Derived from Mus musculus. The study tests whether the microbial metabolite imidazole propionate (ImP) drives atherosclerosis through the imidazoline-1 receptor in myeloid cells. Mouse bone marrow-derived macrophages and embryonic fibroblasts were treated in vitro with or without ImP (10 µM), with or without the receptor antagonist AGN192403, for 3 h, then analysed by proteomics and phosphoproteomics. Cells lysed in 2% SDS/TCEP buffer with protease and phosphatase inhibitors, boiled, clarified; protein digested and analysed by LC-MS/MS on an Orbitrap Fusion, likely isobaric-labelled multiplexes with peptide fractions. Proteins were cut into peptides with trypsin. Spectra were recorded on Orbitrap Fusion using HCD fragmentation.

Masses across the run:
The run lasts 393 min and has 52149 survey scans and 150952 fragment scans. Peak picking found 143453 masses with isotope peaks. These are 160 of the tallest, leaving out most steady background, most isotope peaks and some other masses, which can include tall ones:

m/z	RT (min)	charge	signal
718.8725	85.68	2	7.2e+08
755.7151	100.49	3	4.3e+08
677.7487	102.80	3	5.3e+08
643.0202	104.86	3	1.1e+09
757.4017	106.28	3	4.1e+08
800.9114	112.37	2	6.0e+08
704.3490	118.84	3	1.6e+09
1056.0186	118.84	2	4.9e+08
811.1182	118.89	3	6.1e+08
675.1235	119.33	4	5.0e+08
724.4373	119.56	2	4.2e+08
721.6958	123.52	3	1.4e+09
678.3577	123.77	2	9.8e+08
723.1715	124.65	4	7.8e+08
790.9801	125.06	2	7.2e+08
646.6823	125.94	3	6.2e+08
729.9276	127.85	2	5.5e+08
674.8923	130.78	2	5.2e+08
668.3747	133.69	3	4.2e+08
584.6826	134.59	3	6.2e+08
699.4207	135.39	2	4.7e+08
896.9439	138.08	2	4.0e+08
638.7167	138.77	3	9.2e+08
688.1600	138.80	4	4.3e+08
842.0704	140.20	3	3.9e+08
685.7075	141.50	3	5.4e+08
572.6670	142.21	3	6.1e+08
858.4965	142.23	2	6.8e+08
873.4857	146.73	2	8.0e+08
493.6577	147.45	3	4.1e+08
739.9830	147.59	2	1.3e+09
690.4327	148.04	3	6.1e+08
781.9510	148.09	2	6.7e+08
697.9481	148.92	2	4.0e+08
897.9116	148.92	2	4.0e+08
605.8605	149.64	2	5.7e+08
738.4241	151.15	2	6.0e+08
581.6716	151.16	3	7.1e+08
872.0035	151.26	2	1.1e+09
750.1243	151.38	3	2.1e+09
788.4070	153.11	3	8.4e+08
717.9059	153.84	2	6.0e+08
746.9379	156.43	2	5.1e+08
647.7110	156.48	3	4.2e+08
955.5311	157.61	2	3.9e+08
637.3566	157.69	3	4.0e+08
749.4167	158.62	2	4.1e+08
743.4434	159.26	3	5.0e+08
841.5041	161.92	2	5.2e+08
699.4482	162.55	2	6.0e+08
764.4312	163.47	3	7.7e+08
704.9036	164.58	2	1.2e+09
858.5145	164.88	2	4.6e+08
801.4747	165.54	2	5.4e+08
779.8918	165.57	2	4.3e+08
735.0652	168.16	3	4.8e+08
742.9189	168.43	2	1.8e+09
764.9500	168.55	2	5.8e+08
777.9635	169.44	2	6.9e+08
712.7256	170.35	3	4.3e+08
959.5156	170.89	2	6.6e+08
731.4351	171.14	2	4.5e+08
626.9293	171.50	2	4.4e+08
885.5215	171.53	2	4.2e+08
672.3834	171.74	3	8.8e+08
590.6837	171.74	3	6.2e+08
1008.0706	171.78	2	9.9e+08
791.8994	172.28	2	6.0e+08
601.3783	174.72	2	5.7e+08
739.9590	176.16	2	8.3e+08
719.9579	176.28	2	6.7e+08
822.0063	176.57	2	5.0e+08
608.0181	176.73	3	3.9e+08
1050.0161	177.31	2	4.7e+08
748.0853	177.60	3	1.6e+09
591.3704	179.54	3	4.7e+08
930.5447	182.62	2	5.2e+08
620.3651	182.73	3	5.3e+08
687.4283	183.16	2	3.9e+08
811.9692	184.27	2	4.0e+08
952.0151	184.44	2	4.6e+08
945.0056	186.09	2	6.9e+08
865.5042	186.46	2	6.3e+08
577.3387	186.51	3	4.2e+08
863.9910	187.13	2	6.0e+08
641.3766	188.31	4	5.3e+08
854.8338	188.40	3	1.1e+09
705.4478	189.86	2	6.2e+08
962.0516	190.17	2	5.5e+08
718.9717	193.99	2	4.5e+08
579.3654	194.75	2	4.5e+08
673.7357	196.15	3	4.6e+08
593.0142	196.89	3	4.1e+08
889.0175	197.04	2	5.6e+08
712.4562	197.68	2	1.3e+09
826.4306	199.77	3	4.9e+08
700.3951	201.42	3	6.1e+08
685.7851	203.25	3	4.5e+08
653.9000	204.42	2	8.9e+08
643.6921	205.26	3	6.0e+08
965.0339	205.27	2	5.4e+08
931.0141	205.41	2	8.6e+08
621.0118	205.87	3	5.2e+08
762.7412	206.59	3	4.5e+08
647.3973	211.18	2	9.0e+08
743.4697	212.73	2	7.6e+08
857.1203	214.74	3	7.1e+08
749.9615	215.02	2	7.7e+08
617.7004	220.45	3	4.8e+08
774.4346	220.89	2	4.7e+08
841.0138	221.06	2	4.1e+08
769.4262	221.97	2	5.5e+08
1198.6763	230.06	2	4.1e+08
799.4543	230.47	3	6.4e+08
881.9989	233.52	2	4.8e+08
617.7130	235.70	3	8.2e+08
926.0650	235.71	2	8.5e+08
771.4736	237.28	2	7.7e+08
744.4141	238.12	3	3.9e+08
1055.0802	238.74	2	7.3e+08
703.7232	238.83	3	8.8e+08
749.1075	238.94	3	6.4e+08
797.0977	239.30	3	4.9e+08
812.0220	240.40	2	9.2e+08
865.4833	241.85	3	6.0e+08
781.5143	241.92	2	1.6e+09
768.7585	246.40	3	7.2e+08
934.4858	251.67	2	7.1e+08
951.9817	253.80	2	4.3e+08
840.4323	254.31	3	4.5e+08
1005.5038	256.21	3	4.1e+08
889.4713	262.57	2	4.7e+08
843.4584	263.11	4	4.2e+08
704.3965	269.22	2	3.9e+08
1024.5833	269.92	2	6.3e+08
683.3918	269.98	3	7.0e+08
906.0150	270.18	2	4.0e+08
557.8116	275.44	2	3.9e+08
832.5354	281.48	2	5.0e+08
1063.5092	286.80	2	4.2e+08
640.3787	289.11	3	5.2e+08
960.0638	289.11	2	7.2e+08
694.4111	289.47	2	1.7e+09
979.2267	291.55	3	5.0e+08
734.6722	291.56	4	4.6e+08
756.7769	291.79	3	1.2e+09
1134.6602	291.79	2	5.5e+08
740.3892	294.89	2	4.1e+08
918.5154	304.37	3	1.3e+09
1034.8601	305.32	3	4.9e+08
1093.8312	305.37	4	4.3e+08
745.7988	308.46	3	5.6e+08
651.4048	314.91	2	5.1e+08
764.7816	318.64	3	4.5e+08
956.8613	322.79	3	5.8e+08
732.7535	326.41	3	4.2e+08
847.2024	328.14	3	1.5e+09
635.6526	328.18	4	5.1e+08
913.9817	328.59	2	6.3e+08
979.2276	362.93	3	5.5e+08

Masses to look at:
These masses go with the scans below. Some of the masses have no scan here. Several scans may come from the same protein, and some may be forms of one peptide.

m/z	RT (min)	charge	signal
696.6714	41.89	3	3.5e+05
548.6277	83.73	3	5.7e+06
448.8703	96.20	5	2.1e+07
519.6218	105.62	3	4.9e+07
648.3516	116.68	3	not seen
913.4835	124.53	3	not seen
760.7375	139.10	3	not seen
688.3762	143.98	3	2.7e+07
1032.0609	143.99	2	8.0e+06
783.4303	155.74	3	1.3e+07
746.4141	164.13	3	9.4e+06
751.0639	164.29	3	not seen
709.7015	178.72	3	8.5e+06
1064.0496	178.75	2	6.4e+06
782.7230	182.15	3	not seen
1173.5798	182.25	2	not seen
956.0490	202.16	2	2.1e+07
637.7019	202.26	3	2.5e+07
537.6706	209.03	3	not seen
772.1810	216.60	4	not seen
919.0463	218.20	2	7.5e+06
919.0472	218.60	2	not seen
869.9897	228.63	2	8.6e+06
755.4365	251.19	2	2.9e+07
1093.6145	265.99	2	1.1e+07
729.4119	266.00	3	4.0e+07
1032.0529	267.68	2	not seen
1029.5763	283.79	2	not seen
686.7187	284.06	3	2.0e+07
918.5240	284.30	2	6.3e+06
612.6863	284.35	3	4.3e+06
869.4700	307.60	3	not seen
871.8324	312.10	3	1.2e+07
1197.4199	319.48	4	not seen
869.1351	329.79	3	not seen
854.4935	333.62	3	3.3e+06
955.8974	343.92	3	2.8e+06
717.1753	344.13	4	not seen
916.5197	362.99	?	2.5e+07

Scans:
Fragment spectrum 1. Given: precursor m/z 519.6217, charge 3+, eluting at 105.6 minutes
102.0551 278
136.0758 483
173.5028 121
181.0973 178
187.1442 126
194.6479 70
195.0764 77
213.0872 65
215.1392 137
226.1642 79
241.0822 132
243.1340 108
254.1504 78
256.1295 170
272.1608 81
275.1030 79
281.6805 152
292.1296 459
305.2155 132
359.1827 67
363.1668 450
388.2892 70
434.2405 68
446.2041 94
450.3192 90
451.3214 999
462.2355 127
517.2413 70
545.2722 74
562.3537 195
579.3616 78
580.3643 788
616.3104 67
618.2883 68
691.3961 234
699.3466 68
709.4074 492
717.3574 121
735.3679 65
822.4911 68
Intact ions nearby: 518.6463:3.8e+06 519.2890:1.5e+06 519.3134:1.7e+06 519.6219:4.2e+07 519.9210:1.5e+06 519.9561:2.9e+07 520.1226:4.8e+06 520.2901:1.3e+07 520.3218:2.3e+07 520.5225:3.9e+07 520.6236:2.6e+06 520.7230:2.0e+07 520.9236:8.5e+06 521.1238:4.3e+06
Best hit: unassigned

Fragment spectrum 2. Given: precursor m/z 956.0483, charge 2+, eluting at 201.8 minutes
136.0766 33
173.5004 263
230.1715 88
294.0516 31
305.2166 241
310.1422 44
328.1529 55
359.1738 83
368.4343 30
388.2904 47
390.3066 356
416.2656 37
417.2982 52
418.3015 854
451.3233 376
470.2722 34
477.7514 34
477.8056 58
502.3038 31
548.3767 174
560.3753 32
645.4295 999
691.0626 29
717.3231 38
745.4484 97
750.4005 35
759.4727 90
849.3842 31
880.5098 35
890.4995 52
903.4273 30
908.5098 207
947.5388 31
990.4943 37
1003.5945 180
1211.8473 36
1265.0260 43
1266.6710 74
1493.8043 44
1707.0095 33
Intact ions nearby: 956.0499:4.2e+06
Best hit: [+304.2071]-IPETYPFNPPK[+304.2071]
Confidence: 99%
From: Ubiquitin-conjugating enzyme E2 K (Ube2k, P61087)
Assigned peaks: {"645.4295": "y3", "418.3015": "b1", "451.3233": "y1", "390.3066": "a1", "305.2166": "cleaved tag", "908.5098": "b5", "1003.5945": "y6", "548.3767": "y2", "745.4484": "b4", "759.4727": "y4", "359.1738": "internal-PFN", "1266.6710": "b8", "328.1529": "internal-PET", "890.4995": "b5-H2O", "1493.8043": "y10", "310.1422": "internal-PET-H2O", "880.5098": "a5", "136.0766": "immonium Y", "502.3038": "y6^2", "947.5388": "parent-NH3^2"}

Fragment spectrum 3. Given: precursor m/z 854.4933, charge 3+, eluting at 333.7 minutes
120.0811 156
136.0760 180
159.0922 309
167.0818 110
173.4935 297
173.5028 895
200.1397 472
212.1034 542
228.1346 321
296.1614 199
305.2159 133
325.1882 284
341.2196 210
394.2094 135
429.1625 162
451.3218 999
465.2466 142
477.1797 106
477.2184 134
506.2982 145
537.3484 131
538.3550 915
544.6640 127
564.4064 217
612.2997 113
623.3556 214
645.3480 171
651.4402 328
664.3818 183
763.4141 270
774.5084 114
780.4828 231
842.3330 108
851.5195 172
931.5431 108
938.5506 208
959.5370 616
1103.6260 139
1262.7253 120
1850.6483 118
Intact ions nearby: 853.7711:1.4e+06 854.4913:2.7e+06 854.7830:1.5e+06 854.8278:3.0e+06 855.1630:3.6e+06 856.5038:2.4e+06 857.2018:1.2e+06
Best hit: NILPPTPIWAPVPNLSAELSK[+304.2071]
Confidence: 99%
From: SEC24 homolog B, COPII coat complex component (Sec24b, Q80ZX0)
Assigned peaks: {"451.3218": "y1", "538.3550": "y2", "212.1034": "internal-PN", "200.1397": "a2", "651.4402": "y3", "228.1346": "b2", "159.0922": "immonium W", "325.1882": "internal-PNL", "780.4828": "y4", "623.3556": "y9-NH3^2", "341.2196": "b3", "938.5506": "y6", "296.1614": "internal-PPT", "664.3818": "internal-PIWAPV", "851.5195": "y5", "506.2982": "internal-PPTPI", "1103.6260": "b10", "305.2159": "cleaved tag", "1262.7253": "y9", "612.2997": "internal-PNLSAE"}

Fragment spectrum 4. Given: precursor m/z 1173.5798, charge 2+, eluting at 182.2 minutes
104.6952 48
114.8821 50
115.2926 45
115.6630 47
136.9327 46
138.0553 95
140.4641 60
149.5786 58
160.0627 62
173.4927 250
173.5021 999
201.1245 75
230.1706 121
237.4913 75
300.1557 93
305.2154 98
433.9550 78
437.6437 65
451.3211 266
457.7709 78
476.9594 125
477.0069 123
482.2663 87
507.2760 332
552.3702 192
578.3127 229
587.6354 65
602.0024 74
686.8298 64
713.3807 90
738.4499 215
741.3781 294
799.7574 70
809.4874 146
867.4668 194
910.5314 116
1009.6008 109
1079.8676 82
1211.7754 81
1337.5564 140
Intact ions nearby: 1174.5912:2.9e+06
Best hit: [+304.2071]-SDAYYC[+57.0215]TGDVTAWTK[+304.2071]
Confidence: 99%
From: Poly [ADP-ribose] polymerase 1 (Parp1, P11103)
Assigned peaks: {"507.2760": "b2", "741.3781": "b4", "451.3211": "y1", "578.3127": "b3", "738.4499": "y3", "552.3702": "y2", "809.4874": "y4", "910.5314": "y5", "1009.6008": "y6", "305.2154": "cleaved tag", "713.3807": "a4"}

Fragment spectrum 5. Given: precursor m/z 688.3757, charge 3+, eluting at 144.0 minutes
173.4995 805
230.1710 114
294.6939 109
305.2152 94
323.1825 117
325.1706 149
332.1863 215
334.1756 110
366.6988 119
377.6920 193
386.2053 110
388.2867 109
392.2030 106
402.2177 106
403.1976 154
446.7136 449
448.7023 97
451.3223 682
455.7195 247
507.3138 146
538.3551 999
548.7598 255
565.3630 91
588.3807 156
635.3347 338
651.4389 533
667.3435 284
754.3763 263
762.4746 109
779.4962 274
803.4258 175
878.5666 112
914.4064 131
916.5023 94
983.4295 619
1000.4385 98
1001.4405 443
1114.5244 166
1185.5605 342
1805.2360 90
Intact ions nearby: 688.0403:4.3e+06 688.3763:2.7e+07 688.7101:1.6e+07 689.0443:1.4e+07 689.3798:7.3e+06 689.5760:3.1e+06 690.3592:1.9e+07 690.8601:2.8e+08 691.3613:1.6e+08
Best hit: [+304.2071]-TTC[+57.0215]SC[+57.0215]SLAVQLSK[+304.2071]
Confidence: 99%
From: ATPase GET3 (Get3, O54984)
Assigned peaks: {"538.3551": "y2", "451.3223": "y1", "983.4295": "b6-H2O", "651.4389": "y3", "1001.4405": "b6", "1185.5605": "b8", "667.3435": "b3", "779.4962": "y4", "754.3763": "b4", "1114.5244": "b7", "507.3138": "b2", "914.4064": "b5", "878.5666": "y5", "762.4746": "y4-NH3", "305.2152": "cleaved tag"}

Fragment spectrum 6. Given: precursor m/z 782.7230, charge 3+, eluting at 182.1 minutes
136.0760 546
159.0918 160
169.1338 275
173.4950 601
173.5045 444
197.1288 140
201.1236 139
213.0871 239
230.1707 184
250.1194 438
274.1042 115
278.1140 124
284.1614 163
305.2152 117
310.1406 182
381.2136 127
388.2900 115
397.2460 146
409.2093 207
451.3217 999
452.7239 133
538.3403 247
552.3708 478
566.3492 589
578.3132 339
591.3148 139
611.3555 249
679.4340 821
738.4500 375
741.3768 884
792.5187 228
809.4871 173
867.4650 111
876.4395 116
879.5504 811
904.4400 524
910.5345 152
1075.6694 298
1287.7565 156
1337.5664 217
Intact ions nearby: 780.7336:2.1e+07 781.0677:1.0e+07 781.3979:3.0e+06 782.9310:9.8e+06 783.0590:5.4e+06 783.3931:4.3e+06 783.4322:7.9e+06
Same neutral mass as scan 4, at another charge and at about the same time. The peaks in common include scan 4's b3, b4, y1, y2, y3, y4 and y5.
Best hit: [+304.2071]-SDAYYC[+57.0215]TGDVTAWTK[+304.2071]
Confidence: 99%
From: Poly [ADP-ribose] polymerase 1 (Parp1, P11103)
Assigned peaks: {"451.3217": "y1", "741.3768": "b4", "136.0760": "immonium Y", "904.4400": "b5", "552.3708": "y2", "738.4500": "y3", "578.3132": "b3", "1337.5664": "b9", "809.4871": "y4", "159.0918": "immonium W", "910.5345": "y5", "305.2152": "cleaved tag", "876.4395": "a5", "274.1042": "internal-TGD"}

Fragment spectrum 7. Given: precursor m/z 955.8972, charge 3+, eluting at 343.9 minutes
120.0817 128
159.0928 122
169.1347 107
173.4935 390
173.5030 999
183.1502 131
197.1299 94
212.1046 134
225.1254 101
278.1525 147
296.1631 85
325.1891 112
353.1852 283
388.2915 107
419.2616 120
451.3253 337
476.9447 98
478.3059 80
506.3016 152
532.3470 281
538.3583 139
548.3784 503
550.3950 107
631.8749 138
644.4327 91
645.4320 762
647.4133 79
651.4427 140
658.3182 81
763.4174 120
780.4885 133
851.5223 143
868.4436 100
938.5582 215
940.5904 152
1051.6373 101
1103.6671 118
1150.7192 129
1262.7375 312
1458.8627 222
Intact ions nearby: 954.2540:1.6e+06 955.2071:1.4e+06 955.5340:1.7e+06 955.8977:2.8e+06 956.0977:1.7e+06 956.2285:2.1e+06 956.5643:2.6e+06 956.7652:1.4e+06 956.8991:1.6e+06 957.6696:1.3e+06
Compared with scan 3, the neutral mass is about 304.21 Da heavier. Shared peaks include scan 3's y1, y2, y3, y4, y5, y6 and y9. Shifted by that mass: scan 3's b2 to 532.3470, b3 to 645.4320.
Best hit: [+304.2071]-NILPPTPIWAPVPNLSAELSK[+304.2071]
Confidence: 99%
From: SEC24 homolog B, COPII coat complex component (Sec24b, Q80ZX0)
Assigned peaks: {"645.4320": "b3", "451.3253": "y1", "1262.7375": "y9", "532.3470": "b2", "1458.8627": "y11", "938.5582": "y6", "940.5904": "b6", "506.3016": "internal-PPTPI", "278.1525": "internal-PPT-H2O", "851.5223": "y5", "651.4427": "y3", "538.3583": "y2", "631.8749": "y9^2", "212.1046": "internal-PN", "780.4885": "y4", "1150.7192": "b8", "159.0928": "immonium W", "419.2616": "b1", "325.1891": "internal-PNL", "169.1347": "internal-PV-CO", "1051.6373": "y7", "197.1299": "internal-PV", "296.1631": "internal-PPT"}

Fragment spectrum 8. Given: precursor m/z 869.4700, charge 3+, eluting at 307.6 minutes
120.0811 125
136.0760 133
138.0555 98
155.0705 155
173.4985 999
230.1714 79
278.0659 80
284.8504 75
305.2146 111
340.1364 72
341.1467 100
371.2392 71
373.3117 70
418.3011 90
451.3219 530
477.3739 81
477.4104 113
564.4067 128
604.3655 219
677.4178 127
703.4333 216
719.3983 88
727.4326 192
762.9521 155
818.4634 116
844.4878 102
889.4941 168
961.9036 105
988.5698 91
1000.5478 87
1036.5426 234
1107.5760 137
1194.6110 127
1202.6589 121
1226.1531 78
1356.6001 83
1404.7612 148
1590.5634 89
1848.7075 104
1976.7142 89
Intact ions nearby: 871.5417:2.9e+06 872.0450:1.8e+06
Best hit: [+304.2071]-DALVN[+0.9840]AVVDPLSAYSSAVASVPR
Confidence: 90%
From: SEC24 homolog B, COPII coat complex component (Sec24b, Q80ZX0)
Assigned peaks: {"1036.5426": "y10", "604.3655": "b3", "703.4333": "b4", "889.4941": "b6", "1404.7612": "y14", "1107.5760": "y11", "136.0760": "immonium Y", "1194.6110": "y12", "1202.6589": "b9", "818.4634": "b5", "305.2146": "cleaved tag", "988.5698": "b7", "371.2392": "y3"}

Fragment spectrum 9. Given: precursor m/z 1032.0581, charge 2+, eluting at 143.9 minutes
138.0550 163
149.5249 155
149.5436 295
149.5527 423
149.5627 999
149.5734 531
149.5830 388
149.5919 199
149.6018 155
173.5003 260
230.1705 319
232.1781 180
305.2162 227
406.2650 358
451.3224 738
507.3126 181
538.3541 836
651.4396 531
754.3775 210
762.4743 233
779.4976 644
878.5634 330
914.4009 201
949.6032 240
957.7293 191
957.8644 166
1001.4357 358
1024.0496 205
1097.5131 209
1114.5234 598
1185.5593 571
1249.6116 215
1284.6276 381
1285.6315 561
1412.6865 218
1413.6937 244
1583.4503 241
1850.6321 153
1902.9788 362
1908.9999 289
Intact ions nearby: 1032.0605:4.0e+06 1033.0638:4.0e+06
The same neutral mass as scan 5, at another charge and at about the same time. Recurring here: scan 5's b6, b7, b8, y1, y2, y3, y4 and y5.
Best hit: [+304.2071]-TTC[+57.0215]SC[+57.0215]SLAVQLSK[+304.2071]
Confidence: 99%
From: ATPase GET3 (Get3, O54984)
Assigned peaks: {"538.3541": "y2", "451.3224": "y1", "779.4976": "y4", "1114.5234": "b7", "1185.5593": "b8", "1285.6315": "b9 isotope", "651.4396": "y3", "1284.6276": "b9", "1001.4357": "b6", "406.2650": "b1", "878.5634": "y5", "1413.6937": "b10 isotope", "949.6032": "y6", "762.4743": "y4-NH3", "305.2162": "cleaved tag", "1412.6865": "b10", "754.3775": "b4", "914.4009": "b5", "507.3126": "b2"}

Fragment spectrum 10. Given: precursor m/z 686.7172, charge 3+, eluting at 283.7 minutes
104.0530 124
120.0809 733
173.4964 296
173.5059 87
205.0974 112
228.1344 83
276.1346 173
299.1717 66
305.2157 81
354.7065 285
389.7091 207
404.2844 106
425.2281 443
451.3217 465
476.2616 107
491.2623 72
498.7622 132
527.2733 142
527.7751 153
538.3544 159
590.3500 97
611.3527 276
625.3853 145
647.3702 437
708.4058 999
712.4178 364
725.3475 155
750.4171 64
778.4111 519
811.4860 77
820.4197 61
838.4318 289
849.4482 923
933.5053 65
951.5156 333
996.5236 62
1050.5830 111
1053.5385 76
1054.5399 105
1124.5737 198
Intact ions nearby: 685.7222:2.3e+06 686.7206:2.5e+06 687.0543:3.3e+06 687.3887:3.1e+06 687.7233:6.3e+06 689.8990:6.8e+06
Best hit: [+304.2071]-VADGMAFGALLPC[+57.0215]K[+304.2071]
Confidence: 99%
From: Poly [ADP-ribose] polymerase 1 (Parp1, P11103)
Assigned peaks: {"708.4058": "y3", "849.4482": "b6", "120.0809": "immonium F", "778.4111": "b5", "451.3217": "y1", "647.3702": "b4", "354.7065": "y3^2", "611.3527": "y2", "1124.5737": "b9", "276.1346": "internal-AFG", "104.0530": "immonium M", "205.0974": "internal-FG", "404.2844": "b1", "590.3500": "b3", "305.2157": "cleaved tag", "1053.5385": "b8", "750.4171": "a5", "996.5236": "b7"}

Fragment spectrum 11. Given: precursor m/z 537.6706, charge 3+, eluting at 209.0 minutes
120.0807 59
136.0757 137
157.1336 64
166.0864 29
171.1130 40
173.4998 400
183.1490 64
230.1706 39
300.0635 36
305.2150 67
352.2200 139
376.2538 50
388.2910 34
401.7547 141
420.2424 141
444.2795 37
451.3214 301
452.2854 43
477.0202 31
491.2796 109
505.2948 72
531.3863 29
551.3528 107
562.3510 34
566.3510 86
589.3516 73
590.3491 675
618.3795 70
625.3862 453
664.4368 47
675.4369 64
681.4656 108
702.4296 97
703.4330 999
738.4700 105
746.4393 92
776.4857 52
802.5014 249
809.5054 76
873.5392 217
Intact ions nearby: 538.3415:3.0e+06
Best hit: [+304.2071]-N[+0.9840]AVIVALSSK[+304.2071]
Confidence: 99%
From: Ubiquitin-conjugating enzyme E2 K (Ube2k, P61087)
Assigned peaks: {"703.4330": "b4", "590.3491": "b3", "625.3862": "y3", "451.3214": "y1", "802.5014": "b5", "873.5392": "b6", "420.2424": "b1", "491.2796": "b2", "738.4700": "y4", "809.5054": "y5", "305.2150": "cleaved tag", "675.4369": "a4", "171.1130": "internal-AV", "562.3510": "a3"}

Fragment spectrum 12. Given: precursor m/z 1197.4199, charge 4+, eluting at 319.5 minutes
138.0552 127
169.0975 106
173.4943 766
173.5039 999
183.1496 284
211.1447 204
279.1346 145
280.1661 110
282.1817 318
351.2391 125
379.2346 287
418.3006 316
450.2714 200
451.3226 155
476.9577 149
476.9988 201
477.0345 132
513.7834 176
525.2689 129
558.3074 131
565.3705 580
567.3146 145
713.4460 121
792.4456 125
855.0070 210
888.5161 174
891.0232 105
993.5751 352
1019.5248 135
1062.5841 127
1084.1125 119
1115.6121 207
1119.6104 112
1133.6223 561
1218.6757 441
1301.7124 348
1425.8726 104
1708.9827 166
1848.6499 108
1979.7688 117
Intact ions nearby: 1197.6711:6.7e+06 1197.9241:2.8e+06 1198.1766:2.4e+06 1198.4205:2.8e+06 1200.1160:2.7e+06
Best hit: [+304.2071]-IFPPESSAPAPLALPLSVTSAPTAVNSSAPADK[+304.2071]PLSNMK[+304.2071]
Confidence: 90%
From: a variant or close relative of Poly [ADP-ribose] polymerase 1 (Parp1, P11103)
Assigned peaks: {"565.3705": "b2", "1133.6223": "b8", "1218.6757": "y18^2", "993.5751": "y6", "1301.7124": "b10", "282.1817": "internal-APL", "418.3006": "b1", "379.2346": "internal-PAPL", "183.1496": "internal-PL-CO", "855.0070": "y10^2", "1115.6121": "b8-H2O", "211.1447": "internal-PL", "450.2714": "internal-PAPLA", "888.5161": "b5", "1708.9827": "y10", "451.3226": "y1", "1062.5841": "b7", "713.4460": "y7^2", "1084.1125": "y15^2", "169.0975": "internal-AP", "1425.8726": "y7"}

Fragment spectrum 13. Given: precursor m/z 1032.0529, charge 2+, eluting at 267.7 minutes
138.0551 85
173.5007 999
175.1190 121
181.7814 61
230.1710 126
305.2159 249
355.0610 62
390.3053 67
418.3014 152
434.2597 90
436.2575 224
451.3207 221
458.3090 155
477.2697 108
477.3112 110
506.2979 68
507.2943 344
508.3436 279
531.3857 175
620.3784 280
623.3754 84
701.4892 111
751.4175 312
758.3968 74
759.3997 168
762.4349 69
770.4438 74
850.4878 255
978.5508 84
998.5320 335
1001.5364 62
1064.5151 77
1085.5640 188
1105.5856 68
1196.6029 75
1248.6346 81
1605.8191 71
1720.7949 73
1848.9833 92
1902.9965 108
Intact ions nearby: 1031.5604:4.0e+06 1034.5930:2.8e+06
Best hit: [+304.2071]-MAIMVQSPMFDGK[+304.2071]
Confidence: 99%
From: Poly [ADP-ribose] polymerase 1 (Parp1, P11103)
Assigned peaks: {"507.2943": "b2", "998.5320": "y6", "751.4175": "b4", "620.3784": "b3", "508.3436": "y2", "850.4878": "b5", "305.2159": "cleaved tag", "436.2575": "b1", "451.3207": "y1", "1085.5640": "y7", "978.5508": "b6", "623.3754": "y3", "1196.6029": "y8-NH3", "770.4438": "y4"}

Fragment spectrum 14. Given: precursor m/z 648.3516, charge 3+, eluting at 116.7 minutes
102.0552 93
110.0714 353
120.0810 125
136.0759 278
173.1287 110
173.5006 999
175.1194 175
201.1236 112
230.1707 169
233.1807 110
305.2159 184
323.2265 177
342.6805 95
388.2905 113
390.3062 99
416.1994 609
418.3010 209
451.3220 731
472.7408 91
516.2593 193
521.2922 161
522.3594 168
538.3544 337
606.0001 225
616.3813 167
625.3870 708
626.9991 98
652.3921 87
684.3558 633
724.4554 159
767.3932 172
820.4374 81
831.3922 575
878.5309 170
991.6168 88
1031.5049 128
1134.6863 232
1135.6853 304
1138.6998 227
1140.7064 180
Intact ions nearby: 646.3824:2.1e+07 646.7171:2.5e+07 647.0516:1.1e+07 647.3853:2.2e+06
Best hit: [+304.2071]-DTYM[+15.9949]LSSTVSSK[+304.2071]
Confidence: 99%
From: Phosphopentomutase (Pgm2, Q7TSV4)
Assigned peaks: {"451.3220": "y1", "625.3870": "y3", "684.3558": "b3", "831.3922": "b4", "538.3544": "y2", "136.0759": "immonium Y", "305.2159": "cleaved tag", "767.3932": "b4-CH4SO", "521.2922": "b2", "724.4554": "y4", "1031.5049": "b6"}

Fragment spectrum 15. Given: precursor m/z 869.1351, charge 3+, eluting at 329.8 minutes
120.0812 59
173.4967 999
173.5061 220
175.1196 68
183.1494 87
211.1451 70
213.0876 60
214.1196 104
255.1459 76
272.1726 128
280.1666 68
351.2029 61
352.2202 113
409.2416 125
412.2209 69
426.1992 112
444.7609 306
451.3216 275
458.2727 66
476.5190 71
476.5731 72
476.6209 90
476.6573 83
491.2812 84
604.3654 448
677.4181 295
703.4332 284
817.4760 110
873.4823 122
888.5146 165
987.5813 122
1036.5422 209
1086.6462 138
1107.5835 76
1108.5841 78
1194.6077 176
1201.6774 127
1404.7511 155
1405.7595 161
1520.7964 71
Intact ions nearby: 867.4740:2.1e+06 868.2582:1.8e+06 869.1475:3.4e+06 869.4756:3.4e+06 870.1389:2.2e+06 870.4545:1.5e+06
Compared with scan 8, this peptide measures about 1.00 Da lighter. The peaks in common include that scan's b3, b4, y10, y11, y12 and y14. Moved by the same mass: scan 8's b5 to 817.4760, b7 to 987.5813, b9 to 1201.6774.
Best hit: [+304.2071]-DALVNAVVDPLSAYSSAVASVPR
Confidence: 90%
From: SEC24 homolog B, COPII coat complex component (Sec24b, Q80ZX0)
Assigned peaks: {"604.3654": "b3", "703.4332": "b4", "1036.5422": "y10", "1194.6077": "y12", "888.5146": "b6", "1405.7595": "y14 isotope", "1404.7511": "y14", "1086.6462": "b8", "272.1726": "y2", "1201.6774": "b9", "873.4823": "y9", "987.5813": "b7", "817.4760": "b5", "214.1196": "internal-VN", "183.1494": "internal-PL-CO", "491.2812": "b2", "1108.5841": "y11 isotope", "1107.5835": "y11", "255.1459": "y2-NH3", "211.1451": "internal-PL", "175.1196": "y1", "458.2727": "y4", "213.0876": "internal-DP"}

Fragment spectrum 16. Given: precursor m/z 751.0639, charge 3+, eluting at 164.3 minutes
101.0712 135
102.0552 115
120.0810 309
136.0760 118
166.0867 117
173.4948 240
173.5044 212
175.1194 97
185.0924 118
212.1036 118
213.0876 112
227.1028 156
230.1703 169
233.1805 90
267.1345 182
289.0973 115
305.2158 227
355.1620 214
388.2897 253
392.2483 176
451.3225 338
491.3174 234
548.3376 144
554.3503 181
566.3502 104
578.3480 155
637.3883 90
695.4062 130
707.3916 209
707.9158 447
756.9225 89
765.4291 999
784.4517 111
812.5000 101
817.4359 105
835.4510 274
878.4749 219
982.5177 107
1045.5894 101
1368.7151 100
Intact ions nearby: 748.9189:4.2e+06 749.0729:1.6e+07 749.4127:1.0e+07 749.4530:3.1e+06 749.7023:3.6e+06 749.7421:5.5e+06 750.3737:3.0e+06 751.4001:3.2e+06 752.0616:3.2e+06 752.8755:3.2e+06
Best hit: [+304.2071]-SVSEQFK[+304.2071]DPEQTTF
Confidence: 99%
From: ATPase GET3 (Get3, O54984)
Assigned peaks: {"765.4291": "b8^2", "707.9158": "b7^2", "120.0810": "immonium F", "835.4510": "b5", "491.3174": "b2", "305.2158": "cleaved tag", "878.4749": "b10^2", "355.1620": "internal-PEQ", "707.3916": "b4", "267.1345": "y2", "392.2483": "b1", "227.1028": "internal-PE", "578.3480": "b3", "548.3376": "internal-K[+304.2071]D", "101.0712": "immonium Q", "695.4062": "internal-FK[+304.2071]D", "185.0924": "internal-DP-CO", "166.0867": "y1", "102.0552": "immonium E", "213.0876": "internal-DP", "982.5177": "b6", "817.4359": "b5-H2O", "756.9225": "b8-NH3^2"}

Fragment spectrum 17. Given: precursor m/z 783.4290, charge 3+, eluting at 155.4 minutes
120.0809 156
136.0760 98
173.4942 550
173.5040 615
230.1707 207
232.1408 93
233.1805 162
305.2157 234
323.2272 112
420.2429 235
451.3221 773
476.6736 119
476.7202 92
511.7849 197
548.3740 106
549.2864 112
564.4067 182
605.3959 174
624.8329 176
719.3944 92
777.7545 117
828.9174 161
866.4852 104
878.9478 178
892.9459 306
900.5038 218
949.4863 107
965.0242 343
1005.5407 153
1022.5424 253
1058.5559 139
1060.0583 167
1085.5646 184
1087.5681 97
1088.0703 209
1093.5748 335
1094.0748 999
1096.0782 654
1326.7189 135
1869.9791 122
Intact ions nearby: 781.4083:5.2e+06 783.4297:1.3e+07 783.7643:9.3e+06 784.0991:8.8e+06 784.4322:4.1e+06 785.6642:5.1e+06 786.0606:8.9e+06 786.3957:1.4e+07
Best hit: [+304.2071]-DELGFRPEYSASQLK[+304.2071]
Confidence: 99%
From: Poly [ADP-ribose] polymerase 1 (Parp1, P11103)
Assigned peaks: {"451.3221": "y1", "965.0242": "y14^2", "892.9459": "b13^2", "420.2429": "b1", "305.2157": "cleaved tag", "900.5038": "y13^2", "511.7849": "b6^2", "564.4067": "y2", "624.8329": "b8^2", "828.9174": "b12^2", "120.0809": "immonium F", "1005.5407": "b6-NH3", "1326.7189": "y9", "777.7545": "parent-NH3^3", "549.2864": "b2", "949.4863": "b14^2", "136.0760": "immonium Y", "719.3944": "b4"}

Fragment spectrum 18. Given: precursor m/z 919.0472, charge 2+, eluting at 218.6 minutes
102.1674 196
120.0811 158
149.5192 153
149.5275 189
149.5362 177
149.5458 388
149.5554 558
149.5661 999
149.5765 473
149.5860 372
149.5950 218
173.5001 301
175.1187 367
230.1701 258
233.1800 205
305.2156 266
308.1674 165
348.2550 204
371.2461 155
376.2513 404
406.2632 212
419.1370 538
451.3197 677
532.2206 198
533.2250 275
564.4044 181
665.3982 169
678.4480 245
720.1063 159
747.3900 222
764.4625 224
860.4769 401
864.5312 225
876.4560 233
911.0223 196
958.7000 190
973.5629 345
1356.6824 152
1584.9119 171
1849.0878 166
Best hit: [+304.2071]-AQNELIWNIK[+304.2071]
Confidence: 99%
From: Poly [ADP-ribose] polymerase 1 (Parp1, P11103)
Assigned peaks: {"451.3197": "y1", "376.2513": "b1", "860.4769": "b5", "973.5629": "b6", "305.2156": "cleaved tag", "678.4480": "y3", "864.5312": "y4", "747.3900": "b4", "348.2550": "a1", "564.4044": "y2"}

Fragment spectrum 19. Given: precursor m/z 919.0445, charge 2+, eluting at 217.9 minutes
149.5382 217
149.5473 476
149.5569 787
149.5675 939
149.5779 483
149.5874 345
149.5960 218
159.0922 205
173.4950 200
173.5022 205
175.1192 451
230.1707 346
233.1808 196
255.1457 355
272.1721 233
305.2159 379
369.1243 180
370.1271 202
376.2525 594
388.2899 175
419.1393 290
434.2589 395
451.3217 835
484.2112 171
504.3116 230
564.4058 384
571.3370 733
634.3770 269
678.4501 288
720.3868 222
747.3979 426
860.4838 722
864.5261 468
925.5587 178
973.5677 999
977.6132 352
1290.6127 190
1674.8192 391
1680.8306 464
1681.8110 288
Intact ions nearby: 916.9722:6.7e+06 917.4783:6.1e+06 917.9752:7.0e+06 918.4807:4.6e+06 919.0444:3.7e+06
Same precursor as scan 18. Recurring here: scan 18's b1, b4, b5, b6, y1, y2, y3 and y4.
Best hit: [+304.2071]-AQNELIWNIK[+304.2071]
Confidence: 99%
From: Poly [ADP-ribose] polymerase 1 (Parp1, P11103)
Assigned peaks: {"973.5677": "b6", "451.3217": "y1", "860.4838": "b5", "376.2525": "b1", "864.5261": "y4", "747.3979": "b4", "564.4058": "y2", "305.2159": "cleaved tag", "977.6132": "y5", "678.4501": "y3", "504.3116": "b2", "159.0922": "immonium W"}

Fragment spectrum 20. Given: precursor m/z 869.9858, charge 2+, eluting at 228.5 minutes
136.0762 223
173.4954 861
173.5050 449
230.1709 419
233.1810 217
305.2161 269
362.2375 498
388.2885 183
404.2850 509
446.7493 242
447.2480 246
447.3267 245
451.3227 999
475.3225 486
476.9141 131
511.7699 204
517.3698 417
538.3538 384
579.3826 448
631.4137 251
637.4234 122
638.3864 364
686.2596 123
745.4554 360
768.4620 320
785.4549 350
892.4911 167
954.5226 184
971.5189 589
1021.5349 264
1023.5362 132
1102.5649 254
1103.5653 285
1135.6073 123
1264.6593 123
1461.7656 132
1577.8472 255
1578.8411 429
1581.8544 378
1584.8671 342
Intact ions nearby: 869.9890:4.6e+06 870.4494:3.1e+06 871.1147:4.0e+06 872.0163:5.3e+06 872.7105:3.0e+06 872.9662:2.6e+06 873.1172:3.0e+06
Best hit: [+304.2071]-GIYFADMVSK[+304.2071]
Confidence: 99%
From: Poly [ADP-ribose] polymerase 1 (Parp1, P11103)
Assigned peaks: {"451.3227": "y1", "971.5189": "b6", "362.2375": "b1", "475.3225": "b2", "538.3538": "y2", "638.3864": "b3", "785.4549": "b4", "768.4620": "y4", "1103.5653": "b7 isotope", "305.2161": "cleaved tag", "1102.5649": "b7", "447.3267": "a2", "136.0762": "immonium Y", "954.5226": "y6", "1264.6593": "y8", "637.4234": "y3"}

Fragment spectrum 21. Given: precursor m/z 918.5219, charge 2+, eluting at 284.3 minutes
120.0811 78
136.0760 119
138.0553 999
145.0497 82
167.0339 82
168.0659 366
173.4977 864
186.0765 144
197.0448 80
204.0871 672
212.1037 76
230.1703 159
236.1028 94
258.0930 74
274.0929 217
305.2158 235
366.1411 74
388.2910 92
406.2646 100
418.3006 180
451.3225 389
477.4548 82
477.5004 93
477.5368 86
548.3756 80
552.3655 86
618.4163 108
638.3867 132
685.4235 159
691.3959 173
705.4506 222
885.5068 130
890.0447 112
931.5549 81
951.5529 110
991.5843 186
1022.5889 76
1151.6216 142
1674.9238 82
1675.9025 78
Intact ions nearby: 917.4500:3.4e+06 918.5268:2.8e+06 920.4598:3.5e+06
Best hit: [+304.2071]-TLGDFLAEYAK[+304.2071]
Confidence: 99%
From: a variant or close relative of Poly [ADP-ribose] polymerase 1 (Parp1, P11103)
Assigned peaks: {"451.3225": "y1", "305.2158": "cleaved tag", "691.3959": "b4", "685.4235": "y3", "885.5068": "y5", "136.0760": "immonium Y", "951.5529": "b6", "406.2646": "b1", "548.3756": "a3", "120.0811": "immonium F", "1022.5889": "b7"}

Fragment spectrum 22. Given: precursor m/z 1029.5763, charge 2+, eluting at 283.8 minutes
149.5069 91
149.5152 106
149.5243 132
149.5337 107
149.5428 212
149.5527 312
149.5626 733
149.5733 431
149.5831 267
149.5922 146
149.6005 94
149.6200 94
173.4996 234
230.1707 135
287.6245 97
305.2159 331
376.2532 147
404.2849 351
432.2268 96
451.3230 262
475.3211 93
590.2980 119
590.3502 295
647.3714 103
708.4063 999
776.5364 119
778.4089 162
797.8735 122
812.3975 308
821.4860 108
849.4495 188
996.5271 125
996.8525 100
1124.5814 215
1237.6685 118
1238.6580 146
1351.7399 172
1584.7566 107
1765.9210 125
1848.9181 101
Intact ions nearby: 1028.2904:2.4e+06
The same neutral mass as scan 10, at another charge and at about the same time. Recurring here: scan 10's b3, b4, b5, b6, b7, b9, y1 and y3.
Best hit: [+304.2071]-VADGMAFGALLPC[+57.0215]K[+304.2071]
Confidence: 99%
From: Poly [ADP-ribose] polymerase 1 (Parp1, P11103)
Assigned peaks: {"708.4063": "y3", "404.2849": "b1", "305.2159": "cleaved tag", "590.3502": "b3", "451.3230": "y1", "1124.5814": "b9", "849.4495": "b6", "778.4089": "b5", "996.5271": "b7", "1237.6685": "b10", "821.4860": "y4", "647.3714": "b4", "475.3211": "b2"}

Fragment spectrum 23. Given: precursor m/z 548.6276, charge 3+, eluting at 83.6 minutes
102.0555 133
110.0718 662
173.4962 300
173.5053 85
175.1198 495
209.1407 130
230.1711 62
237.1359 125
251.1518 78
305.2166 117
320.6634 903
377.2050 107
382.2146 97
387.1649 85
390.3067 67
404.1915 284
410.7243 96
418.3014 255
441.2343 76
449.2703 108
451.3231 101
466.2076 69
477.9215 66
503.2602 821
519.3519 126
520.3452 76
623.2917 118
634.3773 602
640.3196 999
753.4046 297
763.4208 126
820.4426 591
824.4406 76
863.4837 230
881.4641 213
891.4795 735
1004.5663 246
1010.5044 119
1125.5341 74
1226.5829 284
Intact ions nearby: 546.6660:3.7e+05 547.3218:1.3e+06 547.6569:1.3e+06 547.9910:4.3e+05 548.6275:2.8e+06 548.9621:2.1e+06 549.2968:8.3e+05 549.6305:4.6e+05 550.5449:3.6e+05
Best hit: [+304.2071]-LTDEGAIHVNDR
Confidence: 99%
From: SEC24 homolog B, COPII coat complex component (Sec24b, Q80ZX0)
Assigned peaks: {"640.3196": "y5", "320.6634": "y5^2", "503.2602": "y4", "891.4795": "b6", "110.0718": "immonium H", "634.3773": "b3", "820.4426": "b5", "175.1198": "y1", "753.4046": "y6", "1226.5829": "y11", "404.1915": "y3", "418.3014": "b1", "1004.5663": "b7", "863.4837": "a6", "881.4641": "y8", "102.0555": "immonium E", "209.1407": "internal-HV-CO", "763.4208": "b4", "519.3519": "b2", "237.1359": "internal-HV", "1010.5044": "y9", "623.2917": "y5-NH3", "305.2166": "cleaved tag", "377.2050": "y6^2", "387.1649": "y3-NH3", "251.1518": "internal-IH", "824.4406": "y7", "441.2343": "y8^2", "1125.5341": "y10", "466.2076": "internal-HVND", "390.3067": "a1"}

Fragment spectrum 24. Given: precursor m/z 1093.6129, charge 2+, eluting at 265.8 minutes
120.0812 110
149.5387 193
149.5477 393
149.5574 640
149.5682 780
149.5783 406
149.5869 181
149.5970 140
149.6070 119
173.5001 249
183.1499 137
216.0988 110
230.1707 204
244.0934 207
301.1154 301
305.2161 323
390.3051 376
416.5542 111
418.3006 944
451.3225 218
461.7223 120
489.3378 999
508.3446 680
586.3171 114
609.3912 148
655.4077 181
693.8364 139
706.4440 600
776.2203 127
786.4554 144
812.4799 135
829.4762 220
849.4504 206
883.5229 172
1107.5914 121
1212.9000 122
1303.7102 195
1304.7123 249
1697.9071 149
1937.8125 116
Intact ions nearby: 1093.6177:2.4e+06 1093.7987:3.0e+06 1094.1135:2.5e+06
Best hit: [+304.2071]-IAPPEAPVTGYMFGK[+304.2071]
Confidence: 99%
From: Poly [ADP-ribose] polymerase 1 (Parp1, P11103)
Assigned peaks: {"489.3378": "b2", "418.3006": "b1", "508.3446": "y2", "390.3051": "a1", "305.2161": "cleaved tag", "1304.7123": "y9 isotope", "451.3225": "y1", "849.4504": "y13^2", "1303.7102": "y9", "655.4077": "y3", "883.5229": "b6", "1697.9071": "y13", "786.4554": "y4", "812.4799": "b5", "1107.5914": "y7", "120.0812": "immonium F"}

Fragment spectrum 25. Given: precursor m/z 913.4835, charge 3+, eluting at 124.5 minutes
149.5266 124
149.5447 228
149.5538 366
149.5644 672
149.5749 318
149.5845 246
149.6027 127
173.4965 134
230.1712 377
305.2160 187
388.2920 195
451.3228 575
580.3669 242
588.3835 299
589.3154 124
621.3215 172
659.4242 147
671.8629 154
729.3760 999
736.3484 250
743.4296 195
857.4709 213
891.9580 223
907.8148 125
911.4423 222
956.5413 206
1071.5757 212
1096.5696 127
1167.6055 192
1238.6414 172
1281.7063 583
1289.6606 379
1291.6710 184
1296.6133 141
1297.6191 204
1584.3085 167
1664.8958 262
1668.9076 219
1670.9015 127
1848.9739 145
Best hit: [+304.2071]-GGSDDSSK[+304.2071]DPIDVNYEK[+304.2071]
Confidence: 99%
From: Poly [ADP-ribose] polymerase 1 (Parp1, P11103)
Assigned peaks: {"729.3760": "b9^2", "1281.7063": "y8", "451.3228": "y1", "736.3484": "b5", "580.3669": "y2", "891.9580": "b12^2", "857.4709": "y4", "1071.5757": "y6", "956.5413": "y5", "743.4296": "y3", "305.2160": "cleaved tag", "621.3215": "b4", "671.8629": "b8^2", "907.8148": "parent-NH3^3"}

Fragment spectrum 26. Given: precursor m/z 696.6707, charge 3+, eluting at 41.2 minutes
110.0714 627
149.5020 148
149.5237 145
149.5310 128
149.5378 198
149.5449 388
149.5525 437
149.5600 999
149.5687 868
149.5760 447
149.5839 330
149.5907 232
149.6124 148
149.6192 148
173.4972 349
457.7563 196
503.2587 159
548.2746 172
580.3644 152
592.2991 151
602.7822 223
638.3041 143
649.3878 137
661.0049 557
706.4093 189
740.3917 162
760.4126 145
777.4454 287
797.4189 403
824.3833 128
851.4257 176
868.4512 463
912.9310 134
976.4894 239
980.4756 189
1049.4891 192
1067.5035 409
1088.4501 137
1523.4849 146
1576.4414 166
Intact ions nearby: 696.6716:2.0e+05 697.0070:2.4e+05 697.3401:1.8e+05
Best hit: unidentified

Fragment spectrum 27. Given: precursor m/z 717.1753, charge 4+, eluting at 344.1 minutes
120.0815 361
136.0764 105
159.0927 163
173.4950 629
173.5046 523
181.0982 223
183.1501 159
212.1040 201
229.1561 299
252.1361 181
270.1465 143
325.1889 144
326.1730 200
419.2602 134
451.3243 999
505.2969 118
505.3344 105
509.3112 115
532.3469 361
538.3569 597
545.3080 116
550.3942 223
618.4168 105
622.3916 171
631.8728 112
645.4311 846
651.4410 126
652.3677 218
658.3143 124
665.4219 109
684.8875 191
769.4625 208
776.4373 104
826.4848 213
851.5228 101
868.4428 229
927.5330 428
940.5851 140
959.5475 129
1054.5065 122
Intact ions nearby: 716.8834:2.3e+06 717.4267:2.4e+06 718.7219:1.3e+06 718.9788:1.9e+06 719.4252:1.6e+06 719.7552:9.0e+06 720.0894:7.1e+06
The same neutral mass as scan 7, at another charge and at about the same time. The peaks in common include that scan's b2, b3, b6, y1, y2, y3, y5 and y9^2.
Best hit: [+304.2071]-NILPPTPIWAPVPNLSAELSK[+304.2071]
Confidence: 90%
From: SEC24 homolog B, COPII coat complex component (Sec24b, Q80ZX0)
Assigned peaks: {"451.3243": "y1", "645.4311": "b3", "538.3569": "y2", "532.3469": "b2", "159.0927": "immonium W", "325.1889": "internal-PNL", "940.5851": "b6", "419.2602": "b1", "651.4410": "y3", "631.8728": "y9^2", "851.5228": "y5"}
Likely co-fragmented peptide: [+304.2071]-EAFTDADNFGIQFPLDLDVK[+304.2071], 4+, precursor 716.63. Ions: b2 505.2969, y2 550.3942, b3 652.3677, y3 665.4219, b5 868.4428, b7 1054.5065

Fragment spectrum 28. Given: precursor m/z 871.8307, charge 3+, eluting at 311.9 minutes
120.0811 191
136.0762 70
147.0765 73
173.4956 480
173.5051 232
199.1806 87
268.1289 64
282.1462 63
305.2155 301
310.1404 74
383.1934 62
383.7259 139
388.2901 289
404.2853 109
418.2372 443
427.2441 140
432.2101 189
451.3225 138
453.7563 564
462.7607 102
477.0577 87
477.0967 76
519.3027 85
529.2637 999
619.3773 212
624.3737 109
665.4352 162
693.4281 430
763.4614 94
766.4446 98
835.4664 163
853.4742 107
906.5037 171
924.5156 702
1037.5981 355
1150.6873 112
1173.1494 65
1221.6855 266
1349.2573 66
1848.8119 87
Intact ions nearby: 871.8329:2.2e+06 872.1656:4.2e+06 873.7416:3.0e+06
Best hit: [+304.2071]-VNTFSALLLEPYK[+304.2071]PPSTQ
Confidence: 99%
From: ATPase GET3 (Get3, O54984)
Assigned peaks: {"529.2637": "y5", "924.5156": "b6", "693.4281": "internal-PYK[+304.2071]", "1037.5981": "b7", "305.2155": "cleaved tag", "1221.6855": "y8", "619.3773": "b3", "120.0811": "immonium F", "432.2101": "y4", "906.5037": "b6-H2O", "835.4664": "b5-H2O", "1150.6873": "b8", "404.2853": "b1", "853.4742": "b5", "766.4446": "b4", "147.0765": "y1", "136.0762": "immonium Y", "282.1462": "internal-PPS", "383.1934": "internal-PPST"}

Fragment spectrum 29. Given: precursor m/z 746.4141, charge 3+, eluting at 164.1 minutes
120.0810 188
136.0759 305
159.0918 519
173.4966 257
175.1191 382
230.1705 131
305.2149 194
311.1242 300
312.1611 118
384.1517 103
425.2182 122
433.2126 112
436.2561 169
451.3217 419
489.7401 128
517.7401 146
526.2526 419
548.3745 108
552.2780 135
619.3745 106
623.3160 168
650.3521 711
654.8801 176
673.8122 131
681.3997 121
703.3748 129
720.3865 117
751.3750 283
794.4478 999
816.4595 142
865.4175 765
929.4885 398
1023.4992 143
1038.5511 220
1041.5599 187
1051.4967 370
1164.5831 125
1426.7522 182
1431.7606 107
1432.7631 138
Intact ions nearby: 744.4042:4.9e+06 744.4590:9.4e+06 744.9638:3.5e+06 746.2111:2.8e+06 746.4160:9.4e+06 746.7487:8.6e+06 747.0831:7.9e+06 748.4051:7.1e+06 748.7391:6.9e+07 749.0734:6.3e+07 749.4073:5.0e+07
Best hit: [+304.2071]-MVDPEK[+304.2071]PQLGMIDR
Confidence: 90%
From: Poly [ADP-ribose] polymerase 1 (Parp1, P11103)
Assigned peaks: {"794.4478": "y11^2", "650.3521": "b3", "929.4885": "y8", "175.1191": "y1", "305.2149": "cleaved tag", "654.8801": "b6^2", "436.2561": "b1", "681.3997": "y9^2"}

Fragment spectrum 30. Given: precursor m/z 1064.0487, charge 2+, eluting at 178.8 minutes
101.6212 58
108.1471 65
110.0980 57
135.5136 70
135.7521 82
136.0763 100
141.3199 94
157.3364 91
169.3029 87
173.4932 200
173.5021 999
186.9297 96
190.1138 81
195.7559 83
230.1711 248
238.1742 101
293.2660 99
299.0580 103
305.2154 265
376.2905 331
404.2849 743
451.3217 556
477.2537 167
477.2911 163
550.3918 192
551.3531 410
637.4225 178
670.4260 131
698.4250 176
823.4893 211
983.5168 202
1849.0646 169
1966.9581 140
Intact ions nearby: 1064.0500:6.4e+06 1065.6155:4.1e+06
Best hit: [+304.2071]-VFFTC[+57.0215]NAC[+57.0215]GESVK[+304.2071]
Confidence: 99%
From: Cell growth-regulating nucleolar protein (Lyar, Q08288)
Assigned peaks: {"404.2849": "b1", "451.3217": "y1", "551.3531": "b2", "376.2905": "a1", "305.2154": "cleaved tag", "823.4893": "y5", "983.5168": "y6", "550.3918": "y2", "637.4225": "y3", "698.4250": "b3", "670.4260": "a3"}

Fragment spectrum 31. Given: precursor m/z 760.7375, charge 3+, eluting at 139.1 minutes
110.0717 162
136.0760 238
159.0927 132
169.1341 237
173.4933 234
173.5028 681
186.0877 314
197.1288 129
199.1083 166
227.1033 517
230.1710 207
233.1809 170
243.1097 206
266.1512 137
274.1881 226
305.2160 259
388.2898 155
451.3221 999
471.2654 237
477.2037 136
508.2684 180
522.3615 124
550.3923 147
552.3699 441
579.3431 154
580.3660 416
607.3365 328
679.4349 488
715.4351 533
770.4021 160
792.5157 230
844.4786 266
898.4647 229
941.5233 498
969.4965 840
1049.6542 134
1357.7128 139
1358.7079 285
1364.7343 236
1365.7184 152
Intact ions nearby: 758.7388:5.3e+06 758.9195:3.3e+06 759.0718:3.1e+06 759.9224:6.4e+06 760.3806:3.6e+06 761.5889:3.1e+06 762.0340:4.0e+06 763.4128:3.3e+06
Best hit: LWAHVYAGAPVSSPEYTK[+304.2071]
Confidence: 99%
From: Ubiquitin-conjugating enzyme E2 K (Ube2k, P61087)
Assigned peaks: {"451.3221": "y1", "969.4965": "b9", "715.4351": "y3", "227.1033": "internal-PE", "941.5233": "y5", "552.3699": "y2", "607.3365": "b5", "844.4786": "y4", "305.2160": "cleaved tag", "136.0760": "immonium Y", "471.2654": "y5^2", "169.1341": "internal-PV-CO", "1364.7343": "y10-H2O", "898.4647": "b8", "508.2684": "b4", "199.1083": "internal-PE-CO", "110.0717": "immonium H", "770.4021": "b6", "579.3431": "a5", "1365.7184": "y10-NH3", "477.2037": "internal-SPEY", "159.0927": "immonium W", "197.1288": "internal-PV"}

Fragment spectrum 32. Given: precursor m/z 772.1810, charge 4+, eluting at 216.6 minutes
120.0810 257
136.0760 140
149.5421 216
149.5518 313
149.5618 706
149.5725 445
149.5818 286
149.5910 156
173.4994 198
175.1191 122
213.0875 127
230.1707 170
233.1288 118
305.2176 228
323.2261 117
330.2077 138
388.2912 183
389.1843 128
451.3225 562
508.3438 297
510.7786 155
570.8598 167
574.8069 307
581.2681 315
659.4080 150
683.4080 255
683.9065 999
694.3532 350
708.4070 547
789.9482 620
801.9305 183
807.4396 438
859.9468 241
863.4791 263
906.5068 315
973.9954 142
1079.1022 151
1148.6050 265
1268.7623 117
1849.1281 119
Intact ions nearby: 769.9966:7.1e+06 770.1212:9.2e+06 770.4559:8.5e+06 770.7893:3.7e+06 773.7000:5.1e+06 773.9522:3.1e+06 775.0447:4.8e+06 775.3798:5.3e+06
Best hit: IDTHNIIVNQLVFPDPEK[+304.2071]PC[+57.0215]K[+304.2071]
Confidence: 99%
From: ATPase GET3 (Get3, O54984)
Assigned peaks: {"683.9065": "y6^2", "789.9482": "y8^2", "451.3225": "y1", "708.4070": "y3", "807.4396": "b7", "694.3532": "b6", "906.5068": "b8", "581.2681": "b5", "574.8069": "b10^2", "1148.6050": "b10", "863.4791": "y9^2", "120.0810": "immonium F", "305.2176": "cleaved tag", "570.8598": "y4^2", "510.7786": "b9^2", "659.4080": "internal-PEK[+304.2071]", "213.0875": "internal-PD"}

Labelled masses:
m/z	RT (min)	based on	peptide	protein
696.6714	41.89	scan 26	unlabelled	-
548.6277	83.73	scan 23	[+304.2071]-LTDEGAIHVNDR	Sec24b
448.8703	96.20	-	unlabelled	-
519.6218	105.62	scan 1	unlabelled	-
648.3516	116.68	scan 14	[+304.2071]-DTYM[+15.9949]LSSTVSSK[+304.2071]	Pgm2
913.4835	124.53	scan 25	[+304.2071]-GGSDDSSK[+304.2071]DPIDVNYEK[+304.2071]	Parp1
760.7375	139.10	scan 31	LWAHVYAGAPVSSPEYTK[+304.2071]	Ube2k
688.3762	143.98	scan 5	[+304.2071]-TTC[+57.0215]SC[+57.0215]SLAVQLSK[+304.2071]	Get3
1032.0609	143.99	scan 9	[+304.2071]-TTC[+57.0215]SC[+57.0215]SLAVQLSK[+304.2071]	Get3
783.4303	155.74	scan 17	[+304.2071]-DELGFRPEYSASQLK[+304.2071]	Parp1
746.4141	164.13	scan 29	[+304.2071]-MVDPEK[+304.2071]PQLGMIDR	Parp1
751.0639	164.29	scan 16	[+304.2071]-SVSEQFK[+304.2071]DPEQTTF	Get3
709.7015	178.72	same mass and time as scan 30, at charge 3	[+304.2071]-VFFTC[+57.0215]NAC[+57.0215]GESVK[+304.2071]	Lyar
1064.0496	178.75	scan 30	[+304.2071]-VFFTC[+57.0215]NAC[+57.0215]GESVK[+304.2071]	Lyar
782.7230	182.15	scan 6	[+304.2071]-SDAYYC[+57.0215]TGDVTAWTK[+304.2071]	Parp1
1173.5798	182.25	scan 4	[+304.2071]-SDAYYC[+57.0215]TGDVTAWTK[+304.2071]	Parp1
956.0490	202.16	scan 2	[+304.2071]-IPETYPFNPPK[+304.2071]	Ube2k
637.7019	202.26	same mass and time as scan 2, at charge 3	[+304.2071]-IPETYPFNPPK[+304.2071]	Ube2k
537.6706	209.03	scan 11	[+304.2071]-N[+0.9840]AVIVALSSK[+304.2071]	Ube2k
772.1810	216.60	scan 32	IDTHNIIVNQLVFPDPEK[+304.2071]PC[+57.0215]K[+304.2071]	Get3
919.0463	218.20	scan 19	[+304.2071]-AQNELIWNIK[+304.2071]	Parp1
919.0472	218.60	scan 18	[+304.2071]-AQNELIWNIK[+304.2071]	Parp1
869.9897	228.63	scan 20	[+304.2071]-GIYFADMVSK[+304.2071]	Parp1
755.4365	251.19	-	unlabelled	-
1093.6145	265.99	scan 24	[+304.2071]-IAPPEAPVTGYMFGK[+304.2071]	Parp1
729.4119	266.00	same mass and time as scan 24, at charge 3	[+304.2071]-IAPPEAPVTGYMFGK[+304.2071]	Parp1
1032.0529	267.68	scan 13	[+304.2071]-MAIMVQSPMFDGK[+304.2071]	Parp1
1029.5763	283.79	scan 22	[+304.2071]-VADGMAFGALLPC[+57.0215]K[+304.2071]	Parp1
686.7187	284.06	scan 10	[+304.2071]-VADGMAFGALLPC[+57.0215]K[+304.2071]	Parp1
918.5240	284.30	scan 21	[+304.2071]-TLGDFLAEYAK[+304.2071]	a variant or close relative of Parp1
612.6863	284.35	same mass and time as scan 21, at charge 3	[+304.2071]-TLGDFLAEYAK[+304.2071]	a variant or close relative of Parp1
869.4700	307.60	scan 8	[+304.2071]-DALVN[+0.9840]AVVDPLSAYSSAVASVPR	Sec24b
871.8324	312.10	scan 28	[+304.2071]-VNTFSALLLEPYK[+304.2071]PPSTQ	Get3
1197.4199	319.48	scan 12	[+304.2071]-IFPPESSAPAPLALPLSVTSAPTAVNSSAPADK[+304.2071]PLSNMK[+304.2071]	a variant or close relative of Parp1
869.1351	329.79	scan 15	[+304.2071]-DALVNAVVDPLSAYSSAVASVPR	Sec24b
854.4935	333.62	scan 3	NILPPTPIWAPVPNLSAELSK[+304.2071]	Sec24b
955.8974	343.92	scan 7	[+304.2071]-NILPPTPIWAPVPNLSAELSK[+304.2071]	Sec24b
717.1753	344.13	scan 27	[+304.2071]-NILPPTPIWAPVPNLSAELSK[+304.2071]	Sec24b
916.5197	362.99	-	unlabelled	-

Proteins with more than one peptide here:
- Scans 2, 11 and 31: 3 peptides of Ubiquitin-conjugating enzyme E2 K (Ube2k, P61087). These scans cover residues 62-72, 147-164 and 177-186 of its 200 residues.
- Scans 3, 7, 8, 15, 23 and 27: 3 peptides of SEC24 homolog B, COPII coat complex component (Sec24b, Q80ZX0). These scans cover residues 515-535, 1023-1045 and 1110-1121 of its 1251 residues.
- Scans 4, 6, 10, 12, 13, 17, 18, 19, 20, 21, 22, 24, 25 and 29: 11 peptides of Poly [ADP-ribose] polymerase 1 (Parp1, P11103) or of its close relatives.
- Scans 5, 9, 16, 28 and 32: 4 peptides of ATPase GET3 (Get3, O54984). These scans cover residues 51-63, 231-244, 270-290 and 331-348 of its 348 residues.